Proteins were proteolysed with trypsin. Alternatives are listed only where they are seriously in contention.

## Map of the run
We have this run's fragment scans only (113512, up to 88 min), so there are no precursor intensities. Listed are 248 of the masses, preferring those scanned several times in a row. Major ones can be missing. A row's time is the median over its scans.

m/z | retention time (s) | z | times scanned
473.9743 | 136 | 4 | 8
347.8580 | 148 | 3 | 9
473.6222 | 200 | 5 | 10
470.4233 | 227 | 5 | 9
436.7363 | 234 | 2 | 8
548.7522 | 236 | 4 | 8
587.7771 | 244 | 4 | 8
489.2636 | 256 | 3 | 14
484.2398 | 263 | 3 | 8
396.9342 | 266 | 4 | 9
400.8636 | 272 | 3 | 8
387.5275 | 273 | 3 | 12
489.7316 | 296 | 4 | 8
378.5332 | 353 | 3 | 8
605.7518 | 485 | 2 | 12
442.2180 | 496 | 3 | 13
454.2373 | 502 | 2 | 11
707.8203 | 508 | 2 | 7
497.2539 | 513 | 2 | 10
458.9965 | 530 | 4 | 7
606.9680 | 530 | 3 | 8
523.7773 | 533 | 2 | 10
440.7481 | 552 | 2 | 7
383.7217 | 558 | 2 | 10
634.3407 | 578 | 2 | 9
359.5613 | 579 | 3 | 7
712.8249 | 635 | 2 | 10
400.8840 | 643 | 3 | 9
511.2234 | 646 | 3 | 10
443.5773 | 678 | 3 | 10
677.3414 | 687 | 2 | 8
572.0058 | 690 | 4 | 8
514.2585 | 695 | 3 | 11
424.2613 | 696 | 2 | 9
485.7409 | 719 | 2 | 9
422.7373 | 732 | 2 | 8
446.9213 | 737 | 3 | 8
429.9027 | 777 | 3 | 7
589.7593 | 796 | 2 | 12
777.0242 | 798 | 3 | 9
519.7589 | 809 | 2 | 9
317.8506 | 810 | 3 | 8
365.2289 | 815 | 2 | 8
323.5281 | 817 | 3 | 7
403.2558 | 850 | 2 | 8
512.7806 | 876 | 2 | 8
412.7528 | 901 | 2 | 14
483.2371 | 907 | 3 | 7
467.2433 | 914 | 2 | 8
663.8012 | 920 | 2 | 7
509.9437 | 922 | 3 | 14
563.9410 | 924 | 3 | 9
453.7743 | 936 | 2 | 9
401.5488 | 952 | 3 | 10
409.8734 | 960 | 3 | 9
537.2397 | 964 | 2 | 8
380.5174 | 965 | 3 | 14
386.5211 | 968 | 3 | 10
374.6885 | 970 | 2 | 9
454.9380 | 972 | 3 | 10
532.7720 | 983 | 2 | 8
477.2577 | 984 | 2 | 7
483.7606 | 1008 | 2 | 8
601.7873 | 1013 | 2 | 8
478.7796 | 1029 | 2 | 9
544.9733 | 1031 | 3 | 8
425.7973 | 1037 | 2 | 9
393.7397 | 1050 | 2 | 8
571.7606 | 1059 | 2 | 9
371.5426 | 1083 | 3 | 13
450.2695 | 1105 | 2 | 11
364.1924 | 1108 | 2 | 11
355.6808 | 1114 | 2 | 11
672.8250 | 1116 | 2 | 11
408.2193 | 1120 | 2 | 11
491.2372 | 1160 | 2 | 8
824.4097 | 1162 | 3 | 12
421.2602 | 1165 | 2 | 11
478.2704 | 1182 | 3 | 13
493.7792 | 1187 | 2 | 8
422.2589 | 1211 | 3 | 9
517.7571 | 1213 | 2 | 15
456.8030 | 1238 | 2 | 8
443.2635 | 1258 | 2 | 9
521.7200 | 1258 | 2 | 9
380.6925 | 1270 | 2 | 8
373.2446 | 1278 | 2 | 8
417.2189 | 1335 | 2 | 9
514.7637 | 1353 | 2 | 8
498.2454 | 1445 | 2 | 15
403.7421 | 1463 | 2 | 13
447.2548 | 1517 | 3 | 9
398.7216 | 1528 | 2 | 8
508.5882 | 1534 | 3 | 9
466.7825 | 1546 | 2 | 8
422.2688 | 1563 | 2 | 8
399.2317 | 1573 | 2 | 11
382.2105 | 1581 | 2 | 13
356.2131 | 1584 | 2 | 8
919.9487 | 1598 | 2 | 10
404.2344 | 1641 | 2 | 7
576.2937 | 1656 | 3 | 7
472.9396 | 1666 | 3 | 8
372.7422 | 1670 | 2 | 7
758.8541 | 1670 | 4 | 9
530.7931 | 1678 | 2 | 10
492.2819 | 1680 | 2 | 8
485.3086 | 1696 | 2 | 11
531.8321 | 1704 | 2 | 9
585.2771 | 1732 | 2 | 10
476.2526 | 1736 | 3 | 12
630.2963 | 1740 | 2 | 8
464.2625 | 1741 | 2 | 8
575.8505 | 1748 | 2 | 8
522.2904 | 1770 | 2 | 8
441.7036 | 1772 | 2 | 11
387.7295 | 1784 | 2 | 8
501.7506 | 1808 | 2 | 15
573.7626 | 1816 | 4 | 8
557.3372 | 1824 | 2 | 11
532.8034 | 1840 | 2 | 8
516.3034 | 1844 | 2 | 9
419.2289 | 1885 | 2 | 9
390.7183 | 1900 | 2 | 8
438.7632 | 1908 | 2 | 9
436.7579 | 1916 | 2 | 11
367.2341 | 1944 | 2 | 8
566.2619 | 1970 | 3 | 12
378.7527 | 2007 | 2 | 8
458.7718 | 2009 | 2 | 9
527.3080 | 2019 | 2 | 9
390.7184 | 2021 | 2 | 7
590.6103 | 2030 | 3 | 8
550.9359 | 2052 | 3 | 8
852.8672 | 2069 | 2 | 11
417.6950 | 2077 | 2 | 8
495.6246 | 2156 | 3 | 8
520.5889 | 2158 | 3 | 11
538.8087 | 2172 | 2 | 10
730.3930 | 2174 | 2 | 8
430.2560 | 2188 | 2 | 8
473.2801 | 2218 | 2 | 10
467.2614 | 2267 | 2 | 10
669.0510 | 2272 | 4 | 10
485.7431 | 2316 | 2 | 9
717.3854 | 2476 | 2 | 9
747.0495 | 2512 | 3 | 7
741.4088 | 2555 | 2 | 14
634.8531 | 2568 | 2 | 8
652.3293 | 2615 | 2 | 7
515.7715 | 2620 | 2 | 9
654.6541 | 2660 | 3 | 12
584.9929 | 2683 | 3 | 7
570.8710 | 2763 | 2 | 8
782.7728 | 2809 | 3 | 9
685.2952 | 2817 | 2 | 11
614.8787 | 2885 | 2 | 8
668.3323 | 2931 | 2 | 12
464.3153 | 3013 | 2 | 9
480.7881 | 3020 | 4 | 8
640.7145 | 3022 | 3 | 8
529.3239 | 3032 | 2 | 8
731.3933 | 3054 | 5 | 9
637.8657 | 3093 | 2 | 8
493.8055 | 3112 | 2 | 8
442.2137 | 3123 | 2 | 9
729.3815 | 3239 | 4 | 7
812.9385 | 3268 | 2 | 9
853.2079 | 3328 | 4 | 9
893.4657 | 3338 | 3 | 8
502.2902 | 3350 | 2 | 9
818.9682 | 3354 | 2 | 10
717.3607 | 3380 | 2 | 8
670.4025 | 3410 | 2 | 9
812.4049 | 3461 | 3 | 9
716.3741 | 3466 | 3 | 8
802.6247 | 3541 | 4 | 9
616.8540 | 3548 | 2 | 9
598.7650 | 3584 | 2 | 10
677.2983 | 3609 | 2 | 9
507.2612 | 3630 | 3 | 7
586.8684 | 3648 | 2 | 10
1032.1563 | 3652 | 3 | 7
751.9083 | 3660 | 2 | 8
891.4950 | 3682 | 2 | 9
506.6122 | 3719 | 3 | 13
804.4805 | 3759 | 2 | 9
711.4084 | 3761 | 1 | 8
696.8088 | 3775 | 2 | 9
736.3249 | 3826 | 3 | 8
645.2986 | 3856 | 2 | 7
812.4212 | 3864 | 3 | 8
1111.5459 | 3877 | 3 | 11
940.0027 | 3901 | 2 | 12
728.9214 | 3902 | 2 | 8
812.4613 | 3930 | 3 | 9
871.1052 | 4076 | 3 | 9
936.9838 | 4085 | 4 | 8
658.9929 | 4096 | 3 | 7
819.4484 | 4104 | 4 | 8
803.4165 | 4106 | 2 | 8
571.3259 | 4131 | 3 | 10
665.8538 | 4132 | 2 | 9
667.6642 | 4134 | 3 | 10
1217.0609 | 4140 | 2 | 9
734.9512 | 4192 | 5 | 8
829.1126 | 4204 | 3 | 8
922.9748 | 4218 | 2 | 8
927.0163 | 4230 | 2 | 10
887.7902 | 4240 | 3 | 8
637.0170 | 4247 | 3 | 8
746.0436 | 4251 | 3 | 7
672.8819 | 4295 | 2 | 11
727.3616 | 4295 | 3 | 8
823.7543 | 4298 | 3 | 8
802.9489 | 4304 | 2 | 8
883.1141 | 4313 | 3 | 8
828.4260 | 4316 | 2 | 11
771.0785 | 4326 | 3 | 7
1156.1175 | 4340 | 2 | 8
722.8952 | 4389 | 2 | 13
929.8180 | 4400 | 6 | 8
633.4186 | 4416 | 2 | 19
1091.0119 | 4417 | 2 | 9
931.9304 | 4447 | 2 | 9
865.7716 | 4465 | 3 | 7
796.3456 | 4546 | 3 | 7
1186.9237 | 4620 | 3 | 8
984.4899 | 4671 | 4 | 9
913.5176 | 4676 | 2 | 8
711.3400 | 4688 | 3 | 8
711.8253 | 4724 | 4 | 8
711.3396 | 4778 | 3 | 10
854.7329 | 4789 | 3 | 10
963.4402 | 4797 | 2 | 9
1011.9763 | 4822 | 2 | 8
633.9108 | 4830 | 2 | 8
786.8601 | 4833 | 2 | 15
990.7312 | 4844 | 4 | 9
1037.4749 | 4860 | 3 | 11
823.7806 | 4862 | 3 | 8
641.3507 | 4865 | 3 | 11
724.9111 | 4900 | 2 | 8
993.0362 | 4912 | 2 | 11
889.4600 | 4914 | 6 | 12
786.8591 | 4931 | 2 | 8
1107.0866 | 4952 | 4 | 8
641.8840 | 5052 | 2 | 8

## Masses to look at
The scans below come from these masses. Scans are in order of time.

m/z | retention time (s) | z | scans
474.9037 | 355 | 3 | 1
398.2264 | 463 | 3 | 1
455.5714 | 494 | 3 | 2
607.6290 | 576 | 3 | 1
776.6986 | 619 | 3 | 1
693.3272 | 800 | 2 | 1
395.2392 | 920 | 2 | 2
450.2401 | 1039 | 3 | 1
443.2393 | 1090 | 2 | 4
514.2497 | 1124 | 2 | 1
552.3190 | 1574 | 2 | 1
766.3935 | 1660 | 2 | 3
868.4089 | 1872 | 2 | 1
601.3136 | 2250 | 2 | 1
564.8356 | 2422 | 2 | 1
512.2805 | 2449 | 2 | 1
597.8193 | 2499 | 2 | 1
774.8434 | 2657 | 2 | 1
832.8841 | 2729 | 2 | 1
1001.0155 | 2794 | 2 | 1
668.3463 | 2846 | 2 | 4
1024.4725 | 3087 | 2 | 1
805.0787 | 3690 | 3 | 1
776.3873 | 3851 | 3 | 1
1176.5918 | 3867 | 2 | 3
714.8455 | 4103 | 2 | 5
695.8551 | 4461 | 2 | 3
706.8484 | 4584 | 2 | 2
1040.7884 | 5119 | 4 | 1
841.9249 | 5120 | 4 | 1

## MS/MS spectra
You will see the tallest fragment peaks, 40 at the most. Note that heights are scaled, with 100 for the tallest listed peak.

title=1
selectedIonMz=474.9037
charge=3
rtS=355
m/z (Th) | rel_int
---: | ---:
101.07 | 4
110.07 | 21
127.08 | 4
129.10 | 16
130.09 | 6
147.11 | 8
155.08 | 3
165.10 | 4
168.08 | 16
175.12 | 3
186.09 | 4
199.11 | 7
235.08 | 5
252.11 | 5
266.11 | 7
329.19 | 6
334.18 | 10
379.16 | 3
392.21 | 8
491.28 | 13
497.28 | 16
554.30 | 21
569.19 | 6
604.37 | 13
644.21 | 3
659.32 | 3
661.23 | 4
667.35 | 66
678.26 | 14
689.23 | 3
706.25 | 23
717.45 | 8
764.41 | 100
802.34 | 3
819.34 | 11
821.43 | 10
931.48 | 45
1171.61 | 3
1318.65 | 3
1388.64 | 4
Putative peptide: NHDDSHLIVGTSK
Assignment confidence: 99%
Matched peaks: 147.11 is y1 +K, 392.21 is y4 +GTS, 491.28 is y5 +V, 604.37 is y6 +I, 717.45 is y7 +L, 1171.61 is y11, 252.11 is b2 +NH, 569.19 is b5 +DDS, 706.25 is b6 +H, 819.34 is b7 +L, 130.09 is y1-NH3, 235.08 is b2-NH3, 689.23 is b6-NH3, 678.26 is a6, 110.07 is imm H

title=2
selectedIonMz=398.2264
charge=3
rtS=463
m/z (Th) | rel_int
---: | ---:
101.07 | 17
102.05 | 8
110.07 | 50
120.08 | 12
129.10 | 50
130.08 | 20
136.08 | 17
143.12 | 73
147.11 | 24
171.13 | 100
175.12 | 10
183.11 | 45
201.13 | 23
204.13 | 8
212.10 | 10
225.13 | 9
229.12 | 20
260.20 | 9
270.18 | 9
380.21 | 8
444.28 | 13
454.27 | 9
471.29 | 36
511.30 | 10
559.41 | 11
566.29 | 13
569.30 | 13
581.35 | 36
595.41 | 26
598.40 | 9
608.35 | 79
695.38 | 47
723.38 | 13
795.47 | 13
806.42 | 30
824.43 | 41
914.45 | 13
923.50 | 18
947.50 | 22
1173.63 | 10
Putative peptide: VAVVESPGHLGK
Assignment confidence: 99%
Matched peaks: 147.11 is y1 +K, 204.13 is y2 +G, 454.27 is y4 +HL, 511.30 is y5 +G, 608.35 is y6 +P, 695.38 is y7 +S, 824.43 is y8 +E, 923.50 is y9 +V, 270.18 is b3 +VAV, 806.42 is y8-H2O, 143.12 is a2, 201.13 is VE-CO internal, 229.12 is VE internal, 110.07 is imm H

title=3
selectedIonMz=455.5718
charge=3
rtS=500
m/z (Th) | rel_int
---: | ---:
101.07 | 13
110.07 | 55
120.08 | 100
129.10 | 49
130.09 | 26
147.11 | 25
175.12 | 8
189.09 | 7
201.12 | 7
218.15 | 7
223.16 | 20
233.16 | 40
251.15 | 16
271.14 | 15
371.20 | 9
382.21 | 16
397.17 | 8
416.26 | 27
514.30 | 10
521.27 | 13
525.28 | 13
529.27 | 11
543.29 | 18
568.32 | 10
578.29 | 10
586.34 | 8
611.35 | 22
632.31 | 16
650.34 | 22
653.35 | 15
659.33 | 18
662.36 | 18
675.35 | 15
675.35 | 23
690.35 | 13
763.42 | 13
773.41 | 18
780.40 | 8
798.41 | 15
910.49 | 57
Putative peptide: VRN[Deamidated]ATFPGVQM[Oxidation]K
Assignment confidence: 95%
Matched peaks: 147.11 is y1 +K, 521.27 is y4 +VQM[Oxidation], 578.29 is y5 +G, 675.35 is y6 +P, 371.20 is b3 +VRN[Deamidated], 543.29 is b5 +AT, 690.35 is b6 +F, 129.10 is y1-H2O, 514.30 is y5-CH4SO, 611.35 is y6-CH4SO, 120.08 is b2-NH3++, 525.28 is b5-H2O, 662.36 is a6

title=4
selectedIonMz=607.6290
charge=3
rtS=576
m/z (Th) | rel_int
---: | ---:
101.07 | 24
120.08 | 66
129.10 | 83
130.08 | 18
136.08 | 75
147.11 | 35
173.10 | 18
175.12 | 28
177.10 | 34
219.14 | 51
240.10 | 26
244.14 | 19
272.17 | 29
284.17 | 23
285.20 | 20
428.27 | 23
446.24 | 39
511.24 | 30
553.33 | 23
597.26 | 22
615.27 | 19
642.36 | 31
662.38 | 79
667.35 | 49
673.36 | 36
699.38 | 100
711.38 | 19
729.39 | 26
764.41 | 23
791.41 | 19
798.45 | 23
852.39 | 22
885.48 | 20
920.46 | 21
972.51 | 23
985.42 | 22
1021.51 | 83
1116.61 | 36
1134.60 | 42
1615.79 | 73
Putative peptide: QQETQFSSSVGASSLHK
Assignment confidence: 90%
Matched peaks: 642.36 is y6, 699.38 is y7 +G, 798.45 is y8 +V, 885.48 is y9 +S, 972.51 is y10 +S, 615.27 is b5, 597.26 is b5-H2O, 101.07 is a1, 120.08 is imm F

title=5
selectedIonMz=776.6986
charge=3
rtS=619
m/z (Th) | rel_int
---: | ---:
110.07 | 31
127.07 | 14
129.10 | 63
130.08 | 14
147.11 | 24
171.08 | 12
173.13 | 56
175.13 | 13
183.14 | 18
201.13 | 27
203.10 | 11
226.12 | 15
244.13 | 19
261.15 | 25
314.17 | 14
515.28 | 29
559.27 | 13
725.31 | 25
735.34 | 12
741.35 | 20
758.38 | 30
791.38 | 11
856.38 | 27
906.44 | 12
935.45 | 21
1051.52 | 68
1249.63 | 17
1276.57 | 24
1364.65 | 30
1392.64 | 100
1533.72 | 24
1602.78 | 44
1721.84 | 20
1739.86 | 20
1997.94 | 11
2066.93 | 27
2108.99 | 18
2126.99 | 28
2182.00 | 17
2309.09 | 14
Putative peptide: TVEEEHPIPEDVRENYENK selected as M+1
Assignment confidence: 90%
Matched peaks: 261.15 is y2 +NK, 1051.52 is y8, 1392.64 is y11 +PED, 1602.78 is y13 +PI, 1739.86 is y14 +H, 1997.94 is y16 +EE, 2126.99 is y17 +E, 201.13 is b2 +TV, 725.31 is b6, 935.45 is b8 +PI, 1276.57 is b11 +PED, 2066.93 is b17, 244.13 is y2-NH3, 1721.84 is y14-H2O, 2108.99 is y17-H2O, 173.13 is a2, 110.07 is imm H

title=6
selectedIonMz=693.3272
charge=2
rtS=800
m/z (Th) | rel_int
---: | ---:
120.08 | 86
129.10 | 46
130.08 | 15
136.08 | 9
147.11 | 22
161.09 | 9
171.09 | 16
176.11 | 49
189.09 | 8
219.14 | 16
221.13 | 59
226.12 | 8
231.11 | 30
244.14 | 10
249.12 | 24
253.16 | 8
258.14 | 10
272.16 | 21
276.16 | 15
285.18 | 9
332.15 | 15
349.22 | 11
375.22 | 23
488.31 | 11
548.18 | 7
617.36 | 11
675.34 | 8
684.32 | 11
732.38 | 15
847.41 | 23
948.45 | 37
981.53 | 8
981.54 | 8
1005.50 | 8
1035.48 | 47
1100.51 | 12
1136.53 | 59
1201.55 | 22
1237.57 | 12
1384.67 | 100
Putative peptide: FTTSTDDEIVEK selected as M+1
Assignment confidence: 99%
Matched peaks: 276.16 is y2 +EK, 375.22 is y3 +V, 488.31 is y4 +I, 617.36 is y5 +E, 732.38 is y6 +D, 847.41 is y7 +D, 948.45 is y8 +T, 1035.48 is y9 +S, 1136.53 is y10 +T, 1237.57 is y11 +T, 249.12 is b2 +FT, 258.14 is y2-H2O, 231.11 is b2-H2O, 221.13 is a2, 684.32 is prec-NH3++, 161.09 is TS-CO internal, 189.09 is TS internal, 120.08 is imm F

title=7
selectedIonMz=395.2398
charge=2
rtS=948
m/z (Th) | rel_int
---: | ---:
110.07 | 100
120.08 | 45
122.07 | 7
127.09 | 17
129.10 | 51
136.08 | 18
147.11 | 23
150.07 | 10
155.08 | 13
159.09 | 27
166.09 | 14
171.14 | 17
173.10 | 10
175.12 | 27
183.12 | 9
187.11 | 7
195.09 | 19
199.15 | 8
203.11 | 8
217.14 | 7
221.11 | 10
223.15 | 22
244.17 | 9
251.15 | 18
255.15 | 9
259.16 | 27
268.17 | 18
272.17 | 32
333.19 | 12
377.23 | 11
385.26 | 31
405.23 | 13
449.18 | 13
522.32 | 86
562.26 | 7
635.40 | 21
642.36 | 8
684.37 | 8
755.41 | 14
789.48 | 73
Putative peptide: PIGHIPR
Assignment confidence: 75%
Next best: PGIHIPR (prob. 10%)
These differ by one swap of neighbours.
Matched peaks, assuming the first: 175.12 is y1 +R, 272.17 is y2 +P, 385.26 is y3 +I, 522.32 is y4 +H, 268.17 is b3 +PIG, 405.23 is b4 +H, 203.11 is b4++, 255.15 is y2-NH3, 377.23 is a4, 789.48 is prec, 110.07 is imm H

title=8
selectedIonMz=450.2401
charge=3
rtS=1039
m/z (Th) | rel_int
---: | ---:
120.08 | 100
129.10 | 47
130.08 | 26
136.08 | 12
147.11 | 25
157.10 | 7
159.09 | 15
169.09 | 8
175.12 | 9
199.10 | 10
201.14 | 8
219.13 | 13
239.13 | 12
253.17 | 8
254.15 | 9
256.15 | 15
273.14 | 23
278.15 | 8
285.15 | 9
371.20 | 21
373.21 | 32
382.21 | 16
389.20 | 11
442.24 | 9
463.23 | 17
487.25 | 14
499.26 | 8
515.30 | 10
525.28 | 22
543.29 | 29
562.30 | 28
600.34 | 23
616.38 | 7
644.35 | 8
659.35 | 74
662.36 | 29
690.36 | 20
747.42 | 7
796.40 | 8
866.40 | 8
Compared with scan 3, this peptide measures about 16.00 Da lighter. The peaks in common include scan 3's b3, b5, b6 and y1. Moved by the same mass: that scan's y5 to 562.30, y6 to 659.35.
Putative peptide: VRN[Deamidated]ATFPGVQMK
Assignment confidence: 98%
Matched peaks: 147.11 is y1 +K, 278.15 is y2 +M, 562.30 is y5 +GVQ, 659.35 is y6 +P, 371.20 is b3 +VRN[Deamidated], 442.24 is b4 +A, 543.29 is b5 +T, 690.36 is b6 +F, 273.14 is y5-NH3++, 120.08 is b2-NH3++, 525.28 is b5-H2O, 662.36 is a6, 285.15 is GVQ internal, 382.21 is PGVQ internal

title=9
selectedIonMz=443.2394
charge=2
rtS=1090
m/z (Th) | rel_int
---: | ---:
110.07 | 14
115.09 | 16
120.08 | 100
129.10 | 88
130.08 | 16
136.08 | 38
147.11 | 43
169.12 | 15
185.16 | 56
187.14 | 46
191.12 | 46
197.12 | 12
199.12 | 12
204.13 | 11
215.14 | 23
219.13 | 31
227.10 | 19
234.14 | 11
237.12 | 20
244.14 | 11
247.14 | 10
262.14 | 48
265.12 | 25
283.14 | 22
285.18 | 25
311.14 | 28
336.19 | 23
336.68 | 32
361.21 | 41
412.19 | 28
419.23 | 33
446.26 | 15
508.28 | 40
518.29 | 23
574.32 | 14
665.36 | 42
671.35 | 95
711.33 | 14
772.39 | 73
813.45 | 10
Putative peptide: ITYFVDK
Assignment confidence: 98%
Matched peaks: 262.14 is y2 +DK, 361.21 is y3 +V, 508.28 is y4 +F, 671.35 is y5 +Y, 772.39 is y6 +T, 215.14 is b2 +IT, 187.14 is a2, 412.19 is TYF internal, 120.08 is imm F, 136.08 is imm Y

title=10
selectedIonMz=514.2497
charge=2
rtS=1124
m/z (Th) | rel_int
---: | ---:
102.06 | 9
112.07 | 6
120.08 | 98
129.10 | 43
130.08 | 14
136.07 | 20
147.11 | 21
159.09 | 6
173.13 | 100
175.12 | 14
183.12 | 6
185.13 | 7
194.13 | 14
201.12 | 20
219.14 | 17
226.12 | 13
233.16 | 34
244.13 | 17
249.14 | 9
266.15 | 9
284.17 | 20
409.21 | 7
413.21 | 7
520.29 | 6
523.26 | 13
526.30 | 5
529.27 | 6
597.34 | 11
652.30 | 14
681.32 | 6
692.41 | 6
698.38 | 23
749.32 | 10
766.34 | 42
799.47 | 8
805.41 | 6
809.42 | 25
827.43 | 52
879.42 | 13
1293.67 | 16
Putative peptide: FLNENFDK selected as M+1
Assignment confidence: 99%
Matched peaks: 147.11 is y1 +K, 409.21 is y3 +FD, 523.26 is y4 +N, 652.30 is y5 +E, 766.34 is y6 +N, 879.42 is y7 +L, 244.13 is y2-H2O, 749.32 is y6-NH3, 233.16 is a2, 102.06 is imm E, 120.08 is imm F

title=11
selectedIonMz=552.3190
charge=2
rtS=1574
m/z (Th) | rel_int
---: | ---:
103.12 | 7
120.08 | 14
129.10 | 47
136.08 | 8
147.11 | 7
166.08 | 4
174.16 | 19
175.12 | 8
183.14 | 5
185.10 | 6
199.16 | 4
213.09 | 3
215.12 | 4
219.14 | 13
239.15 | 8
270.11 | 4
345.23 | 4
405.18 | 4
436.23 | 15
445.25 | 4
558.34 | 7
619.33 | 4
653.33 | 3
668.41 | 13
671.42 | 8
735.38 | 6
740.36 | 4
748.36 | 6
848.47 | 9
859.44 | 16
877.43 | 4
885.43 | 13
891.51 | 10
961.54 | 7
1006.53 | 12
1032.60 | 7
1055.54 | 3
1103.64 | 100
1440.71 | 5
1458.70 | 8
Putative peptide: VRIAIN[Deamidated]GFGR
Assignment confidence: 85%
Matched peaks: 175.12 is y1 +R, 436.23 is y4 +GFG, 735.38 is y7 +AIN[Deamidated], 848.47 is y8 +I, 668.41 is b6, 239.15 is b2-NH3, 1103.64 is prec, 120.08 is imm F

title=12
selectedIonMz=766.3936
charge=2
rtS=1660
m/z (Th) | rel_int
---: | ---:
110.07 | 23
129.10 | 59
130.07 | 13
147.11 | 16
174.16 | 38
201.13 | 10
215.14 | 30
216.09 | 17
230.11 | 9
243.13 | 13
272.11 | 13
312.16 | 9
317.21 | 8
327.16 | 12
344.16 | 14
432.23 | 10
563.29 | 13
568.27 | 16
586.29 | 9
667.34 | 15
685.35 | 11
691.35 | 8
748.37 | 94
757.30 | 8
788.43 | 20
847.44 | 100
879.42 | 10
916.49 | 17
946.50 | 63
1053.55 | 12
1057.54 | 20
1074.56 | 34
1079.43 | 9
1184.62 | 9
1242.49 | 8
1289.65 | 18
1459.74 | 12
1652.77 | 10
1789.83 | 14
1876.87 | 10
Putative peptide: ELSQQVVGQMDAVK
Assignment confidence: 99%
Matched peaks: 563.29 is y5, 691.35 is y6 +Q, 748.37 is y7 +G, 847.44 is y8 +V, 946.50 is y9 +V, 1074.56 is y10 +Q, 1289.65 is y12 +SQ, 243.13 is b2 +EL, 586.29 is b5 +SQQ, 685.35 is b6 +V, 1057.54 is y10-NH3, 1184.62 is y11-H2O, 312.16 is b3-H2O, 568.27 is b5-H2O, 667.34 is b6-H2O, 344.16 is SQQ internal

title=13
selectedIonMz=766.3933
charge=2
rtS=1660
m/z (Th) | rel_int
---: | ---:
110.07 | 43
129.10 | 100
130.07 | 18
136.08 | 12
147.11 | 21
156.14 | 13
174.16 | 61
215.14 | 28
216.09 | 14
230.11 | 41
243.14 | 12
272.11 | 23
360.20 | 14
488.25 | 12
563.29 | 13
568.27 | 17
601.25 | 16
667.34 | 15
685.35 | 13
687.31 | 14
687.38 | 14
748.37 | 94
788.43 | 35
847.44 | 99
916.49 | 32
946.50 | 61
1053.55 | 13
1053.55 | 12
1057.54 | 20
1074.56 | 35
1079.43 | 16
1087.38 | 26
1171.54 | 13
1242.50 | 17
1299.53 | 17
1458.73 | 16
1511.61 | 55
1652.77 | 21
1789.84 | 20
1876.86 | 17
The same precursor as scan 12 and at about the same time. Shared peaks include that scan's b2, b6, y5, y7, y8, y9 and y10.
Putative peptide: ELSQQVVGQMDAVK
Assignment confidence: 90%
Matched peaks: 563.29 is y5, 748.37 is y7 +GQ, 847.44 is y8 +V, 946.50 is y9 +V, 1074.56 is y10 +Q, 243.14 is b2 +EL, 685.35 is b6, 1057.54 is y10-NH3, 568.27 is b5-H2O, 667.34 is b6-H2O

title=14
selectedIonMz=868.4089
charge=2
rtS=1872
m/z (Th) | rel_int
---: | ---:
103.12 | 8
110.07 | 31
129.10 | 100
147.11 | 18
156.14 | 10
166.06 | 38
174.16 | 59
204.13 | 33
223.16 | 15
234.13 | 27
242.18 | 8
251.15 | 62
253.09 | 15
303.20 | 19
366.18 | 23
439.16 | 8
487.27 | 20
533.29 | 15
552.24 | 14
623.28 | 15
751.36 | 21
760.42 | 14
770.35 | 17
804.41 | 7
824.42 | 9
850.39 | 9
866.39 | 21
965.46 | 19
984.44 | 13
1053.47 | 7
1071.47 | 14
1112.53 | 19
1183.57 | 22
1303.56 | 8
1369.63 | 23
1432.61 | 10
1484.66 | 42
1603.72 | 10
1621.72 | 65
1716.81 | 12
Putative peptide: IHDGEAFVDSMTEVGK selected as M+1
Assignment confidence: 99%
Matched peaks: 147.11 is y1 +K, 204.13 is y2 +G, 303.20 is y3 +V, 533.29 is y5 +TE, 751.36 is y7 +SM, 866.39 is y8 +D, 965.46 is y9 +V, 1112.53 is y10 +F, 1183.57 is y11 +A, 1369.63 is y13 +GE, 1484.66 is y14 +D, 1621.72 is y15 +H, 251.15 is b2 +IH, 366.18 is b3 +D, 552.24 is b5 +GE, 623.28 is b6 +A, 770.35 is b7 +F, 984.44 is b9 +VD, 1071.47 is b10 +S, 1303.56 is b12 +MT, 1432.61 is b13 +E, 129.10 is y1-H2O, 1603.72 is y15-H2O, 1053.47 is b10-H2O, 223.16 is a2, 253.09 is HD internal, 439.16 is HDGE internal, 110.07 is imm H

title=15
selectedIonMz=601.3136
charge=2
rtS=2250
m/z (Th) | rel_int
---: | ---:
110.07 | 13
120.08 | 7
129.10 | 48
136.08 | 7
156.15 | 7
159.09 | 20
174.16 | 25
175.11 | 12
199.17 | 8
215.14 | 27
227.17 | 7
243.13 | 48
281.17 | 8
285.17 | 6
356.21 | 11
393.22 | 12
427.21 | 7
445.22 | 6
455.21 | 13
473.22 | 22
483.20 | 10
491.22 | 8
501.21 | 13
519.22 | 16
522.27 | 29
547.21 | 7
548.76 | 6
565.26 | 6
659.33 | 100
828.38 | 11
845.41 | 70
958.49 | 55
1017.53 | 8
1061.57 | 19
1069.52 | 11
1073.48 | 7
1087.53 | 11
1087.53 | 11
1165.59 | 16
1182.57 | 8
Putative peptide: LELWHEAFR selected as M+1
Assignment confidence: 99%
Matched peaks: 393.22 is y3 +AFR, 522.27 is y4 +E, 659.33 is y5 +H, 845.41 is y6 +W, 958.49 is y7 +L, 1087.53 is y8 +E, 243.13 is b2 +LE, 356.21 is b3 +L, 828.38 is y6-NH3, 1069.52 is y8-H2O, 215.14 is a2, 110.07 is imm H, 120.08 is imm F, 159.09 is imm W

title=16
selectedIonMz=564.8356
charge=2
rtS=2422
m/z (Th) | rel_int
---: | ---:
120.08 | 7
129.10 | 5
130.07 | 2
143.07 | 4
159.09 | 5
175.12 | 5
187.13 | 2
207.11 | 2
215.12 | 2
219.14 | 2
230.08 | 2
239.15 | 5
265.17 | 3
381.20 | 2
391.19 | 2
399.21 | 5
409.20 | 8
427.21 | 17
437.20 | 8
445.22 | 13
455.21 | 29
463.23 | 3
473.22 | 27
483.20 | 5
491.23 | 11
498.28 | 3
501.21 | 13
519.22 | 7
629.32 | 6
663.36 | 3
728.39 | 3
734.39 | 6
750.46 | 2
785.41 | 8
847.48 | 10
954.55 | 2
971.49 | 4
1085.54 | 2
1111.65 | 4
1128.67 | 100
Putative peptide: [Delta:H(2)C(2)]-VRIAINGFGR
Assignment confidence: 35%
Matched peaks: 175.12 is y1 +R, 663.36 is y6, 734.39 is y7 +A, 847.48 is y8 +I, 750.46 is b7, 954.55 is b9 +FG, 265.17 is b2-NH3, 1128.67 is prec, 120.08 is imm F

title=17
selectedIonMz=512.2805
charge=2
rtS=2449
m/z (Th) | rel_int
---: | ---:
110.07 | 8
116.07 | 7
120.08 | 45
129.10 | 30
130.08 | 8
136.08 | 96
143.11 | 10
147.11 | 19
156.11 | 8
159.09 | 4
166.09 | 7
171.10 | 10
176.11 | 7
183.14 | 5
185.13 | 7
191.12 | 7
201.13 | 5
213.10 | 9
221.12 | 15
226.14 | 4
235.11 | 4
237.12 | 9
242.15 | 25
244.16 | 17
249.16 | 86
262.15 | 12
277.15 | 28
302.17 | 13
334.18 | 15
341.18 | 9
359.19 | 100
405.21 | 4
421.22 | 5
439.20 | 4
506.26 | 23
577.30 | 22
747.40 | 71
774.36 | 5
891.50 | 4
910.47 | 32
Putative peptide: IYGIAFPDK
Assignment confidence: 99%
Matched peaks: 147.11 is y1 +K, 359.19 is y3 +PD, 506.26 is y4 +F, 577.30 is y5 +A, 747.40 is y7 +GI, 910.47 is y8 +Y, 277.15 is b2 +IY, 334.18 is b3 +G, 129.10 is y1-H2O, 341.18 is y3-H2O, 249.16 is a2, 185.13 is IA internal, 242.15 is GIA internal, 405.21 is YGIA internal, 120.08 is imm F, 136.08 is imm Y

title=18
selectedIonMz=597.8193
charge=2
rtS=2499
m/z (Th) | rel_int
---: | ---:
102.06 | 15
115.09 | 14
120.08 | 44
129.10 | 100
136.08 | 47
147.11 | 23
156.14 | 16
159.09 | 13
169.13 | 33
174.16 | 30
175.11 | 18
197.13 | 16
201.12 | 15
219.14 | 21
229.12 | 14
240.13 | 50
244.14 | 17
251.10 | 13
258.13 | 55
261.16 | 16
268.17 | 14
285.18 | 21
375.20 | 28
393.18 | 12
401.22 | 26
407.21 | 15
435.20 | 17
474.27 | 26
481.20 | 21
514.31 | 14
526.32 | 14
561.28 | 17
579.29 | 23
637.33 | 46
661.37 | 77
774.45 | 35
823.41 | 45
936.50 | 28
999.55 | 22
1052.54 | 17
Putative peptide: GSILWYVNNK selected as M+1
Assignment confidence: 99%
Matched peaks: 261.16 is y2 +NK, 375.20 is y3 +N, 474.27 is y4 +V, 637.33 is y5 +Y, 823.41 is y6 +W, 936.50 is y7 +L, 129.10 is y1-H2O, 240.13 is b3-H2O, 136.08 is imm Y

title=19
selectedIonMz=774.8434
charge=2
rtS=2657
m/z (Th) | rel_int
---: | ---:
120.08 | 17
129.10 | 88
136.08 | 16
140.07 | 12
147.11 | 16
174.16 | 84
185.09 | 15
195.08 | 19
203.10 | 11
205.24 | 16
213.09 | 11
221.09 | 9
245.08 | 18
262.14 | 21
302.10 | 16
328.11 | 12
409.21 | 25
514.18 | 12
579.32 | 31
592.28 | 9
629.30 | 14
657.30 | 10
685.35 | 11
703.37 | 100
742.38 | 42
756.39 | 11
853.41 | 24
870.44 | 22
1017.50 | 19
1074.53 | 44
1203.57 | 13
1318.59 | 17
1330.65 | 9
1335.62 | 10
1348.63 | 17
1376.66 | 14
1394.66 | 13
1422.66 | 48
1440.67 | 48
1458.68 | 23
Putative peptide: ETDEGFQYGLFDK
Assignment confidence: 99%
Matched peaks: 147.11 is y1 +K, 262.14 is y2 +D, 409.21 is y3 +F, 579.32 is y5 +GL, 742.38 is y6 +Y, 870.44 is y7 +Q, 1017.50 is y8 +F, 1074.53 is y9 +G, 1203.57 is y10 +E, 1318.59 is y11 +D, 129.10 is y1-H2O, 853.41 is y7-NH3, 328.11 is b3-H2O, 514.18 is b5-H2O, 203.10 is a2, 302.10 is DEG internal, 120.08 is imm F, 136.08 is imm Y

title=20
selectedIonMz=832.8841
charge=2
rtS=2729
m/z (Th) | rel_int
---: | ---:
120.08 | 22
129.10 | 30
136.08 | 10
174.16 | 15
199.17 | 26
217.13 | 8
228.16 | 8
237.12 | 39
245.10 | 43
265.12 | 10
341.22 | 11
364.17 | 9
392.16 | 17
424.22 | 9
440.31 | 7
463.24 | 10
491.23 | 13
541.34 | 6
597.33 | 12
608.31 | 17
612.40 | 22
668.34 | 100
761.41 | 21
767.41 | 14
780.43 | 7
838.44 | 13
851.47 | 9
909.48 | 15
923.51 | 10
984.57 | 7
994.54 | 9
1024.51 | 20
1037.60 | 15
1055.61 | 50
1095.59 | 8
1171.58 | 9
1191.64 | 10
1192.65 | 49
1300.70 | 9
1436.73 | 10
Putative peptide: TYNDFDAAVPFGGYK
Assignment confidence: 99%
Matched peaks: 424.22 is y4, 668.34 is y6 +PF, 767.41 is y7 +V, 838.44 is y8 +A, 909.48 is y9 +A, 1024.51 is y10 +D, 1171.58 is y11 +F, 265.12 is b2 +TY, 129.10 is y1-H2O, 237.12 is a2, 120.08 is imm F, 136.08 is imm Y

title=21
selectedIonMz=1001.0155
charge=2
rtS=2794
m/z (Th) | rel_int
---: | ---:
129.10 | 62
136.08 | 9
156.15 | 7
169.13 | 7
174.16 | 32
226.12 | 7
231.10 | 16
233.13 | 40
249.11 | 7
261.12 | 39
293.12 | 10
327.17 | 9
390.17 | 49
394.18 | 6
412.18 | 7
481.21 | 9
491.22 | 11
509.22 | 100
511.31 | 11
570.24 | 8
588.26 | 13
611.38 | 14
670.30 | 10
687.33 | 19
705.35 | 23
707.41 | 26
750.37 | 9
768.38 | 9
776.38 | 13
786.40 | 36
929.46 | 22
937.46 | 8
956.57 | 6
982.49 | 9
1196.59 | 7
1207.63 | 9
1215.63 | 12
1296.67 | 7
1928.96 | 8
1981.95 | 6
Putative peptide: VVSTEGNVPQTLAPVPYET
Assignment confidence: 90%
Matched peaks: 249.11 is y2 +ET, 509.22 is y4 +PY, 705.35 is y6 +PV, 776.38 is y7 +A, 1215.63 is y11, 687.33 is b7, 786.40 is b8 +V, 1296.67 is b13, 231.10 is y2-H2O, 491.22 is y4-H2O, 670.30 is b7-NH3, 768.38 is b8-H2O, 1207.63 is b12-H2O, 390.17 is PYE internal, 136.08 is imm Y

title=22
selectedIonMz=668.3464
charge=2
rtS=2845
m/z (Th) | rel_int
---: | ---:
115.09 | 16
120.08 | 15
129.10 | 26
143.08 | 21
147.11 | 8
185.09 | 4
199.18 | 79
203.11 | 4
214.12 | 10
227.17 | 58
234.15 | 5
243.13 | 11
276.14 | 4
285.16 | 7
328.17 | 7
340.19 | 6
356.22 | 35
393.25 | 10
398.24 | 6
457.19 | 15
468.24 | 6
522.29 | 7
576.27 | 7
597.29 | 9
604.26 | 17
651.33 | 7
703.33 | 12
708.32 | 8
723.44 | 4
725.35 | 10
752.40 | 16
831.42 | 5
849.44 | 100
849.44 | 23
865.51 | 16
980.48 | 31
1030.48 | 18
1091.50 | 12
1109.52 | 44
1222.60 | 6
Putative peptide: LLEMPTEEFVK
Assignment confidence: 99%
Matched peaks: 147.11 is y1 +K, 393.25 is y3 +FV, 522.29 is y4 +E, 651.33 is y5 +E, 849.44 is y7 +PT, 980.48 is y8 +M, 1109.52 is y9 +E, 1222.60 is y10 +L, 356.22 is b3 +LLE, 129.10 is y1-H2O, 831.42 is y7-H2O, 1091.50 is y9-H2O, 199.18 is a2, 243.13 is LE internal, 457.19 is PTEE internal, 604.26 is PTEEF internal, 703.33 is PTEEFV internal, 120.08 is imm F

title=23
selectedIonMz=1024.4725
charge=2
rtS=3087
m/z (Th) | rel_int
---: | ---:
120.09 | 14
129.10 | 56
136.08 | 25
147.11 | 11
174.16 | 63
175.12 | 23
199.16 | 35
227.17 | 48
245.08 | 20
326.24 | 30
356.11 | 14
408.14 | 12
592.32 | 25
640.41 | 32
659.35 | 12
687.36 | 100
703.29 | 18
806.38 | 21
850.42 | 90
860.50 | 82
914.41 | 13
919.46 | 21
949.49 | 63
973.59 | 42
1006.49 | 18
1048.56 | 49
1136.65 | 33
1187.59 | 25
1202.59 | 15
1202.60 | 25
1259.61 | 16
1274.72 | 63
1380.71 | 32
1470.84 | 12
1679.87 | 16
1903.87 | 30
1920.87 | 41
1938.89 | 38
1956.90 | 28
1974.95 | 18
Putative peptide: EEDEYDEYIGYGPVLVR selected as M+2
Assignment confidence: 90%
Matched peaks: 640.41 is y6, 860.50 is y8 +GY, 973.59 is y9 +I, 1136.65 is y10 +Y, 1380.71 is y12 +DE, 356.11 is b3-H2O, 136.08 is imm Y

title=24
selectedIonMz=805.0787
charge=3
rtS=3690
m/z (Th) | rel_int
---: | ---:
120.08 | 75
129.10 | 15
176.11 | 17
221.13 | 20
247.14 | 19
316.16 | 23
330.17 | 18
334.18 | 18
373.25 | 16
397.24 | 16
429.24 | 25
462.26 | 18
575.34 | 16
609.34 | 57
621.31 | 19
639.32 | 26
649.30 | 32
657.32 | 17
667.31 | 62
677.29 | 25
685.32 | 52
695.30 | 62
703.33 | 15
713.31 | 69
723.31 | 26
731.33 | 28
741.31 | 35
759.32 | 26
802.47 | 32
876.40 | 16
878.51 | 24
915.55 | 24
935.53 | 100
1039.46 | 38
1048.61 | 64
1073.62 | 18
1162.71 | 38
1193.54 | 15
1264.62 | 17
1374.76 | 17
Putative peptide: FTGGQTHFYPGFSALNLIDVTK
Assignment confidence: 90%
Matched peaks: 462.26 is y4, 575.34 is y5 +I, 802.47 is y7 +NL, 915.55 is y8 +L, 1073.62 is y10 +SA, 1374.76 is y13 +PGF, 876.40 is b8, 1039.46 is b9 +Y, 1193.54 is b11 +PG, 221.13 is a2, 120.08 is imm F
Probable co-eluting peptide: VFSILLGGVIPDHLK [z=2] - 247.14 is b2, 334.18 is b3, 609.34 is y5, 878.51 is y8, 935.53 is y9, 1048.61 is y10

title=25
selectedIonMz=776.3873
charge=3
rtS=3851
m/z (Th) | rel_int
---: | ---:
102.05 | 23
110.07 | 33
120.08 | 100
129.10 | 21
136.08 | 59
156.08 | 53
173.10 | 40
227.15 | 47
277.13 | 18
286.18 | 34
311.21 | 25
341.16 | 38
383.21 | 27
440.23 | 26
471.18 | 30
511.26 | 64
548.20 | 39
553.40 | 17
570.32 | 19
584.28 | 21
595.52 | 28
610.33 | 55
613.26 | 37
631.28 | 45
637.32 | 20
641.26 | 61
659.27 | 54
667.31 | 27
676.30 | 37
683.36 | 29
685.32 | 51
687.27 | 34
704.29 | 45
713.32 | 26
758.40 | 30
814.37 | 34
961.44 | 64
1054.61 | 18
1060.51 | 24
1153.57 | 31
Putative peptide: ILIEDVPDEELVFESSQHNL selected as M+1
Assignment confidence: 90%
Matched peaks: 383.21 is y3 +HNL, 511.26 is y4 +Q, 685.32 is y6 +SS, 814.37 is y7 +E, 961.44 is y8 +F, 1060.51 is y9 +V, 1153.57 is b10, 667.31 is y6-H2O, 102.05 is imm E, 110.07 is imm H, 120.08 is imm F

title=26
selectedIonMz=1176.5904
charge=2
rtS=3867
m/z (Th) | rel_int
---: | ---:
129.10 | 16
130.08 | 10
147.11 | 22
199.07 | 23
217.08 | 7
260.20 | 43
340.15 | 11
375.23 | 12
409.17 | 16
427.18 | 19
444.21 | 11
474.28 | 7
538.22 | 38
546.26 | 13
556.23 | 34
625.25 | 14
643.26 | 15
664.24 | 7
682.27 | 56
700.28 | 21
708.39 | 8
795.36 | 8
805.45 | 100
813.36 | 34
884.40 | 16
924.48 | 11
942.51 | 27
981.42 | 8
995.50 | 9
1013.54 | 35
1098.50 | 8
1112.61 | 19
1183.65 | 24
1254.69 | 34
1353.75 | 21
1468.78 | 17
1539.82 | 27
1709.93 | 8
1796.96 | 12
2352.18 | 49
Putative peptide: [Gln->pyro-Glu]-QIDSESGLADVAAVAHPSFVDIK
Assignment confidence: 99%
Matched peaks: 147.11 is y1 +K, 260.20 is y2 +I, 375.23 is y3 +D, 708.39 is y6 +SFV, 805.45 is y7 +P, 942.51 is y8 +H, 1013.54 is y9 +A, 1112.61 is y10 +V, 1183.65 is y11 +A, 1254.69 is y12 +A, 1353.75 is y13 +V, 1468.78 is y14 +D, 1539.82 is y15 +A, 1709.93 is y17 +GL, 1796.96 is y18 +S, 340.15 is b3 +[Gln->pyro-Glu]-QID, 427.18 is b4 +S, 556.23 is b5 +E, 643.26 is b6 +S, 700.28 is b7 +G, 813.36 is b8 +L, 884.40 is b9 +A, 1098.50 is b11 +DV, 409.17 is b4-H2O, 538.22 is b5-H2O, 625.25 is b6-H2O, 682.27 is b7-H2O, 795.36 is b8-H2O, 981.42 is b10-H2O, 2352.18 is prec, 199.07 is SE-H2O internal, 217.08 is SE internal, 546.26 is PSFVD internal

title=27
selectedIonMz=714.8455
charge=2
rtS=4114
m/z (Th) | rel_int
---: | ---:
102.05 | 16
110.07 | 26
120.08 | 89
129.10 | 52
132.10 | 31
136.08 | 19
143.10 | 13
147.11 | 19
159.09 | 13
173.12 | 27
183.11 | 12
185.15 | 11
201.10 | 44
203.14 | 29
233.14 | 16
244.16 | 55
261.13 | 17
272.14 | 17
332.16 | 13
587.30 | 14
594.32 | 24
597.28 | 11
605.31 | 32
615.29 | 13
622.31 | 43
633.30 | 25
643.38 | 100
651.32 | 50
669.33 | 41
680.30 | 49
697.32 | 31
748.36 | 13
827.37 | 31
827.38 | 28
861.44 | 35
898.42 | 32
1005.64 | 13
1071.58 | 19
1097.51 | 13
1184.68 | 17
Putative peptide: M[Oxidation]LASNFFAQAEAL
Assignment confidence: 99%
Matched peaks: 132.10 is y1 +L, 203.14 is y2 +A, 261.13 is b2 +M[Oxidation]L, 332.16 is b3 +A, 680.30 is b6 +SNF, 827.38 is b7 +F, 898.42 is b8 +A, 1097.51 is b10 +QA, 102.05 is imm E, 120.08 is imm F

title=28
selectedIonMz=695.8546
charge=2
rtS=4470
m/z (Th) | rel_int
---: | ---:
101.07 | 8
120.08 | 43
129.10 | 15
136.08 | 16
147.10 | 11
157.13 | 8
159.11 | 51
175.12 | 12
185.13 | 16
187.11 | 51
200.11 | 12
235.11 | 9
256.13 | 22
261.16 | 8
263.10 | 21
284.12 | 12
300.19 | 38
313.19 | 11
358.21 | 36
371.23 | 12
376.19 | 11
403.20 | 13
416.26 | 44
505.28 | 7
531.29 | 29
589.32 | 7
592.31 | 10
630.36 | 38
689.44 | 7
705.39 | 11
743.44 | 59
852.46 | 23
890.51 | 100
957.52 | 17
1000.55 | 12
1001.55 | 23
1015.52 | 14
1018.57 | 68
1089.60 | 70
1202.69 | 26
Putative peptide: FDLYFLSFPNK
Assignment confidence: 99%
Matched peaks: 261.16 is y2 +NK, 358.21 is y3 +P, 505.28 is y4 +F, 592.31 is y5 +S, 705.39 is y6 +L, 852.46 is y7 +F, 1015.52 is y8 +Y, 263.10 is b2 +FD, 376.19 is b3 +L, 129.10 is y1-H2O, 235.11 is a2, 120.08 is imm F, 136.08 is imm Y

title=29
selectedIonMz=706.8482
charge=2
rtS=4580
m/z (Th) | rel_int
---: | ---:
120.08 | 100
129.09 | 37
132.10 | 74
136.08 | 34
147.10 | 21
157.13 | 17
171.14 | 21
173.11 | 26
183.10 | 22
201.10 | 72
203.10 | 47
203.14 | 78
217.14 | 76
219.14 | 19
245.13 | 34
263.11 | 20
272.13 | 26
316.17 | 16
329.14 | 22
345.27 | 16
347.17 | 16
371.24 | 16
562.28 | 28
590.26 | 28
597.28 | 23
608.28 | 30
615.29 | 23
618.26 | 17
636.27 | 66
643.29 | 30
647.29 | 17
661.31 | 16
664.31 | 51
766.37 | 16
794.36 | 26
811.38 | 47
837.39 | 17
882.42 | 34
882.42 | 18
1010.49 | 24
Against scan 27, the neutral mass is about 15.99 Da lighter. Recurring here: scan 27's y1 and y2. Moved by the same mass: that scan's b2 to 245.13, b3 to 316.17, b6 to 664.31, b7 to 811.38, b8 to 882.42.
Putative peptide: MLASNFFAQAEAL
Assignment confidence: 99%
Matched peaks: 132.10 is y1 +L, 203.14 is y2 +A, 245.13 is b2 +ML, 316.17 is b3 +A, 664.31 is b6 +SNF, 811.38 is b7 +F, 882.42 is b8 +A, 1010.49 is b9 +Q, 647.29 is b6-NH3, 794.36 is b7-NH3, 217.14 is a2, 329.14 is QAE internal, 347.17 is FAQ internal, 120.08 is imm F

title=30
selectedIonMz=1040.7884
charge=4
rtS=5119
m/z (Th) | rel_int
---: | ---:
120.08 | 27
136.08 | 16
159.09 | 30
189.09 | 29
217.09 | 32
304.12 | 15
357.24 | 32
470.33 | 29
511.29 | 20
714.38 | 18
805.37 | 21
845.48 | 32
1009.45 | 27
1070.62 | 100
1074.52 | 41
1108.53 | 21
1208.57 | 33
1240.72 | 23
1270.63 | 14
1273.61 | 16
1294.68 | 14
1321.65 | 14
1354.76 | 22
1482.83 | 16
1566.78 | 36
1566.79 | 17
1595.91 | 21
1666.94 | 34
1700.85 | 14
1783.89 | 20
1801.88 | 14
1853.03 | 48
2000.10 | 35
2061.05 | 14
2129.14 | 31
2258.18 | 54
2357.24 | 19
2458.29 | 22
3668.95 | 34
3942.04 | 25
Putative peptide: SESWSDLLRPVTSLETVEEFWAIQNGIPKPYDLPIK selected as M+2
Assignment confidence: 99%
Matched peaks: 357.24 is y3 +PIK, 470.33 is y4 +L, 845.48 is y7 +PYD, 1070.62 is y9 +PK, 1240.72 is y11 +GI, 1354.76 is y12 +N, 1482.83 is y13 +Q, 1595.91 is y14 +I, 1666.94 is y15 +A, 1853.03 is y16 +W, 2000.10 is y17 +F, 2129.14 is y18 +E, 2258.18 is y19 +E, 2357.24 is y20 +V, 2458.29 is y21 +T, 3668.95 is y32, 3942.04 is y34 +SW, 217.09 is b2 +SE, 1074.52 is b9, 1270.63 is b11 +PV, 1700.85 is b15, 1801.88 is b16 +T, 1783.89 is b16-H2O, 1273.61 is b22-NH3++, 189.09 is a2, 714.38 is PKPYDL internal, 120.08 is imm F, 136.08 is imm Y, 159.09 is imm W

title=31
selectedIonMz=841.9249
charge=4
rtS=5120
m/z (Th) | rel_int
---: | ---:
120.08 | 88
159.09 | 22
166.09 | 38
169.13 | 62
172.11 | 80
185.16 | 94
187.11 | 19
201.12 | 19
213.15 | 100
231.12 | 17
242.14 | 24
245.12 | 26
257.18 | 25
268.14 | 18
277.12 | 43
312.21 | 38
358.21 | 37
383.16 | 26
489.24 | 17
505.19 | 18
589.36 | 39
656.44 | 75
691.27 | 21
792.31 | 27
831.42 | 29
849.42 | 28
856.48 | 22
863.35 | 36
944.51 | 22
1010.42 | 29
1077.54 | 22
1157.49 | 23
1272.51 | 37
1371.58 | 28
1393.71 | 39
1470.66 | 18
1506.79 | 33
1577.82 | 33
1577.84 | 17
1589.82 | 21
Putative peptide: QIIITDTALESIAGFEELDEVEVFNVNNNK
Assignment confidence: 60%
Matched peaks: 489.24 is y4, 245.12 is y4++, 849.42 is y7 +FNV, 1077.54 is y9 +EV, 856.48 is b8, 120.08 is imm F

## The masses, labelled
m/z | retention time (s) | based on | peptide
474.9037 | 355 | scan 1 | NHDDSHLIVGTSK
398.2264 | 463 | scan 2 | VAVVESPGHLGK
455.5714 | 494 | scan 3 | VRN[Deamidated]ATFPGVQM[Oxidation]K
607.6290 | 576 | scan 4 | QQETQFSSSVGASSLHK
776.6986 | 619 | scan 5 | TVEEEHPIPEDVRENYENK selected as M+1
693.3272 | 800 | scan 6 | FTTSTDDEIVEK selected as M+1
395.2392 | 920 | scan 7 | PIGHIPR (uncertain)
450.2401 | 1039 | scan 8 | VRN[Deamidated]ATFPGVQMK
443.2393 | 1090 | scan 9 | ITYFVDK
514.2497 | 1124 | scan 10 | FLNENFDK selected as M+1
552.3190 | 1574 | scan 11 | VRIAIN[Deamidated]GFGR
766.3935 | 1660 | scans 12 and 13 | ELSQQVVGQMDAVK
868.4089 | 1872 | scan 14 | IHDGEAFVDSMTEVGK selected as M+1
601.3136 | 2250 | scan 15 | LELWHEAFR selected as M+1
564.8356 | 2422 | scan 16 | [Delta:H(2)C(2)]-VRIAINGFGR (only a guess)
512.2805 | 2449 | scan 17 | IYGIAFPDK
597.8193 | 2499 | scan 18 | GSILWYVNNK selected as M+1
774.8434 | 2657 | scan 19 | ETDEGFQYGLFDK
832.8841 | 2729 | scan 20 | TYNDFDAAVPFGGYK
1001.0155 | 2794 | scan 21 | VVSTEGNVPQTLAPVPYET
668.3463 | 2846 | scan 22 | LLEMPTEEFVK
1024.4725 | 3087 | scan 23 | EEDEYDEYIGYGPVLVR selected as M+2
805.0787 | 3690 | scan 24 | FTGGQTHFYPGFSALNLIDVTK
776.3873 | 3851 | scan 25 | ILIEDVPDEELVFESSQHNL selected as M+1
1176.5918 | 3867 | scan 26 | [Gln->pyro-Glu]-QIDSESGLADVAAVAHPSFVDIK
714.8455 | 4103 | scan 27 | M[Oxidation]LASNFFAQAEAL
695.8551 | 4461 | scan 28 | FDLYFLSFPNK
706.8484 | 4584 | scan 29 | MLASNFFAQAEAL
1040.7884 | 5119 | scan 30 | SESWSDLLRPVTSLETVEEFWAIQNGIPKPYDLPIK selected as M+2
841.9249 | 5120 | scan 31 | QIIITDTALESIAGFEELDEVEVFNVNNNK (uncertain)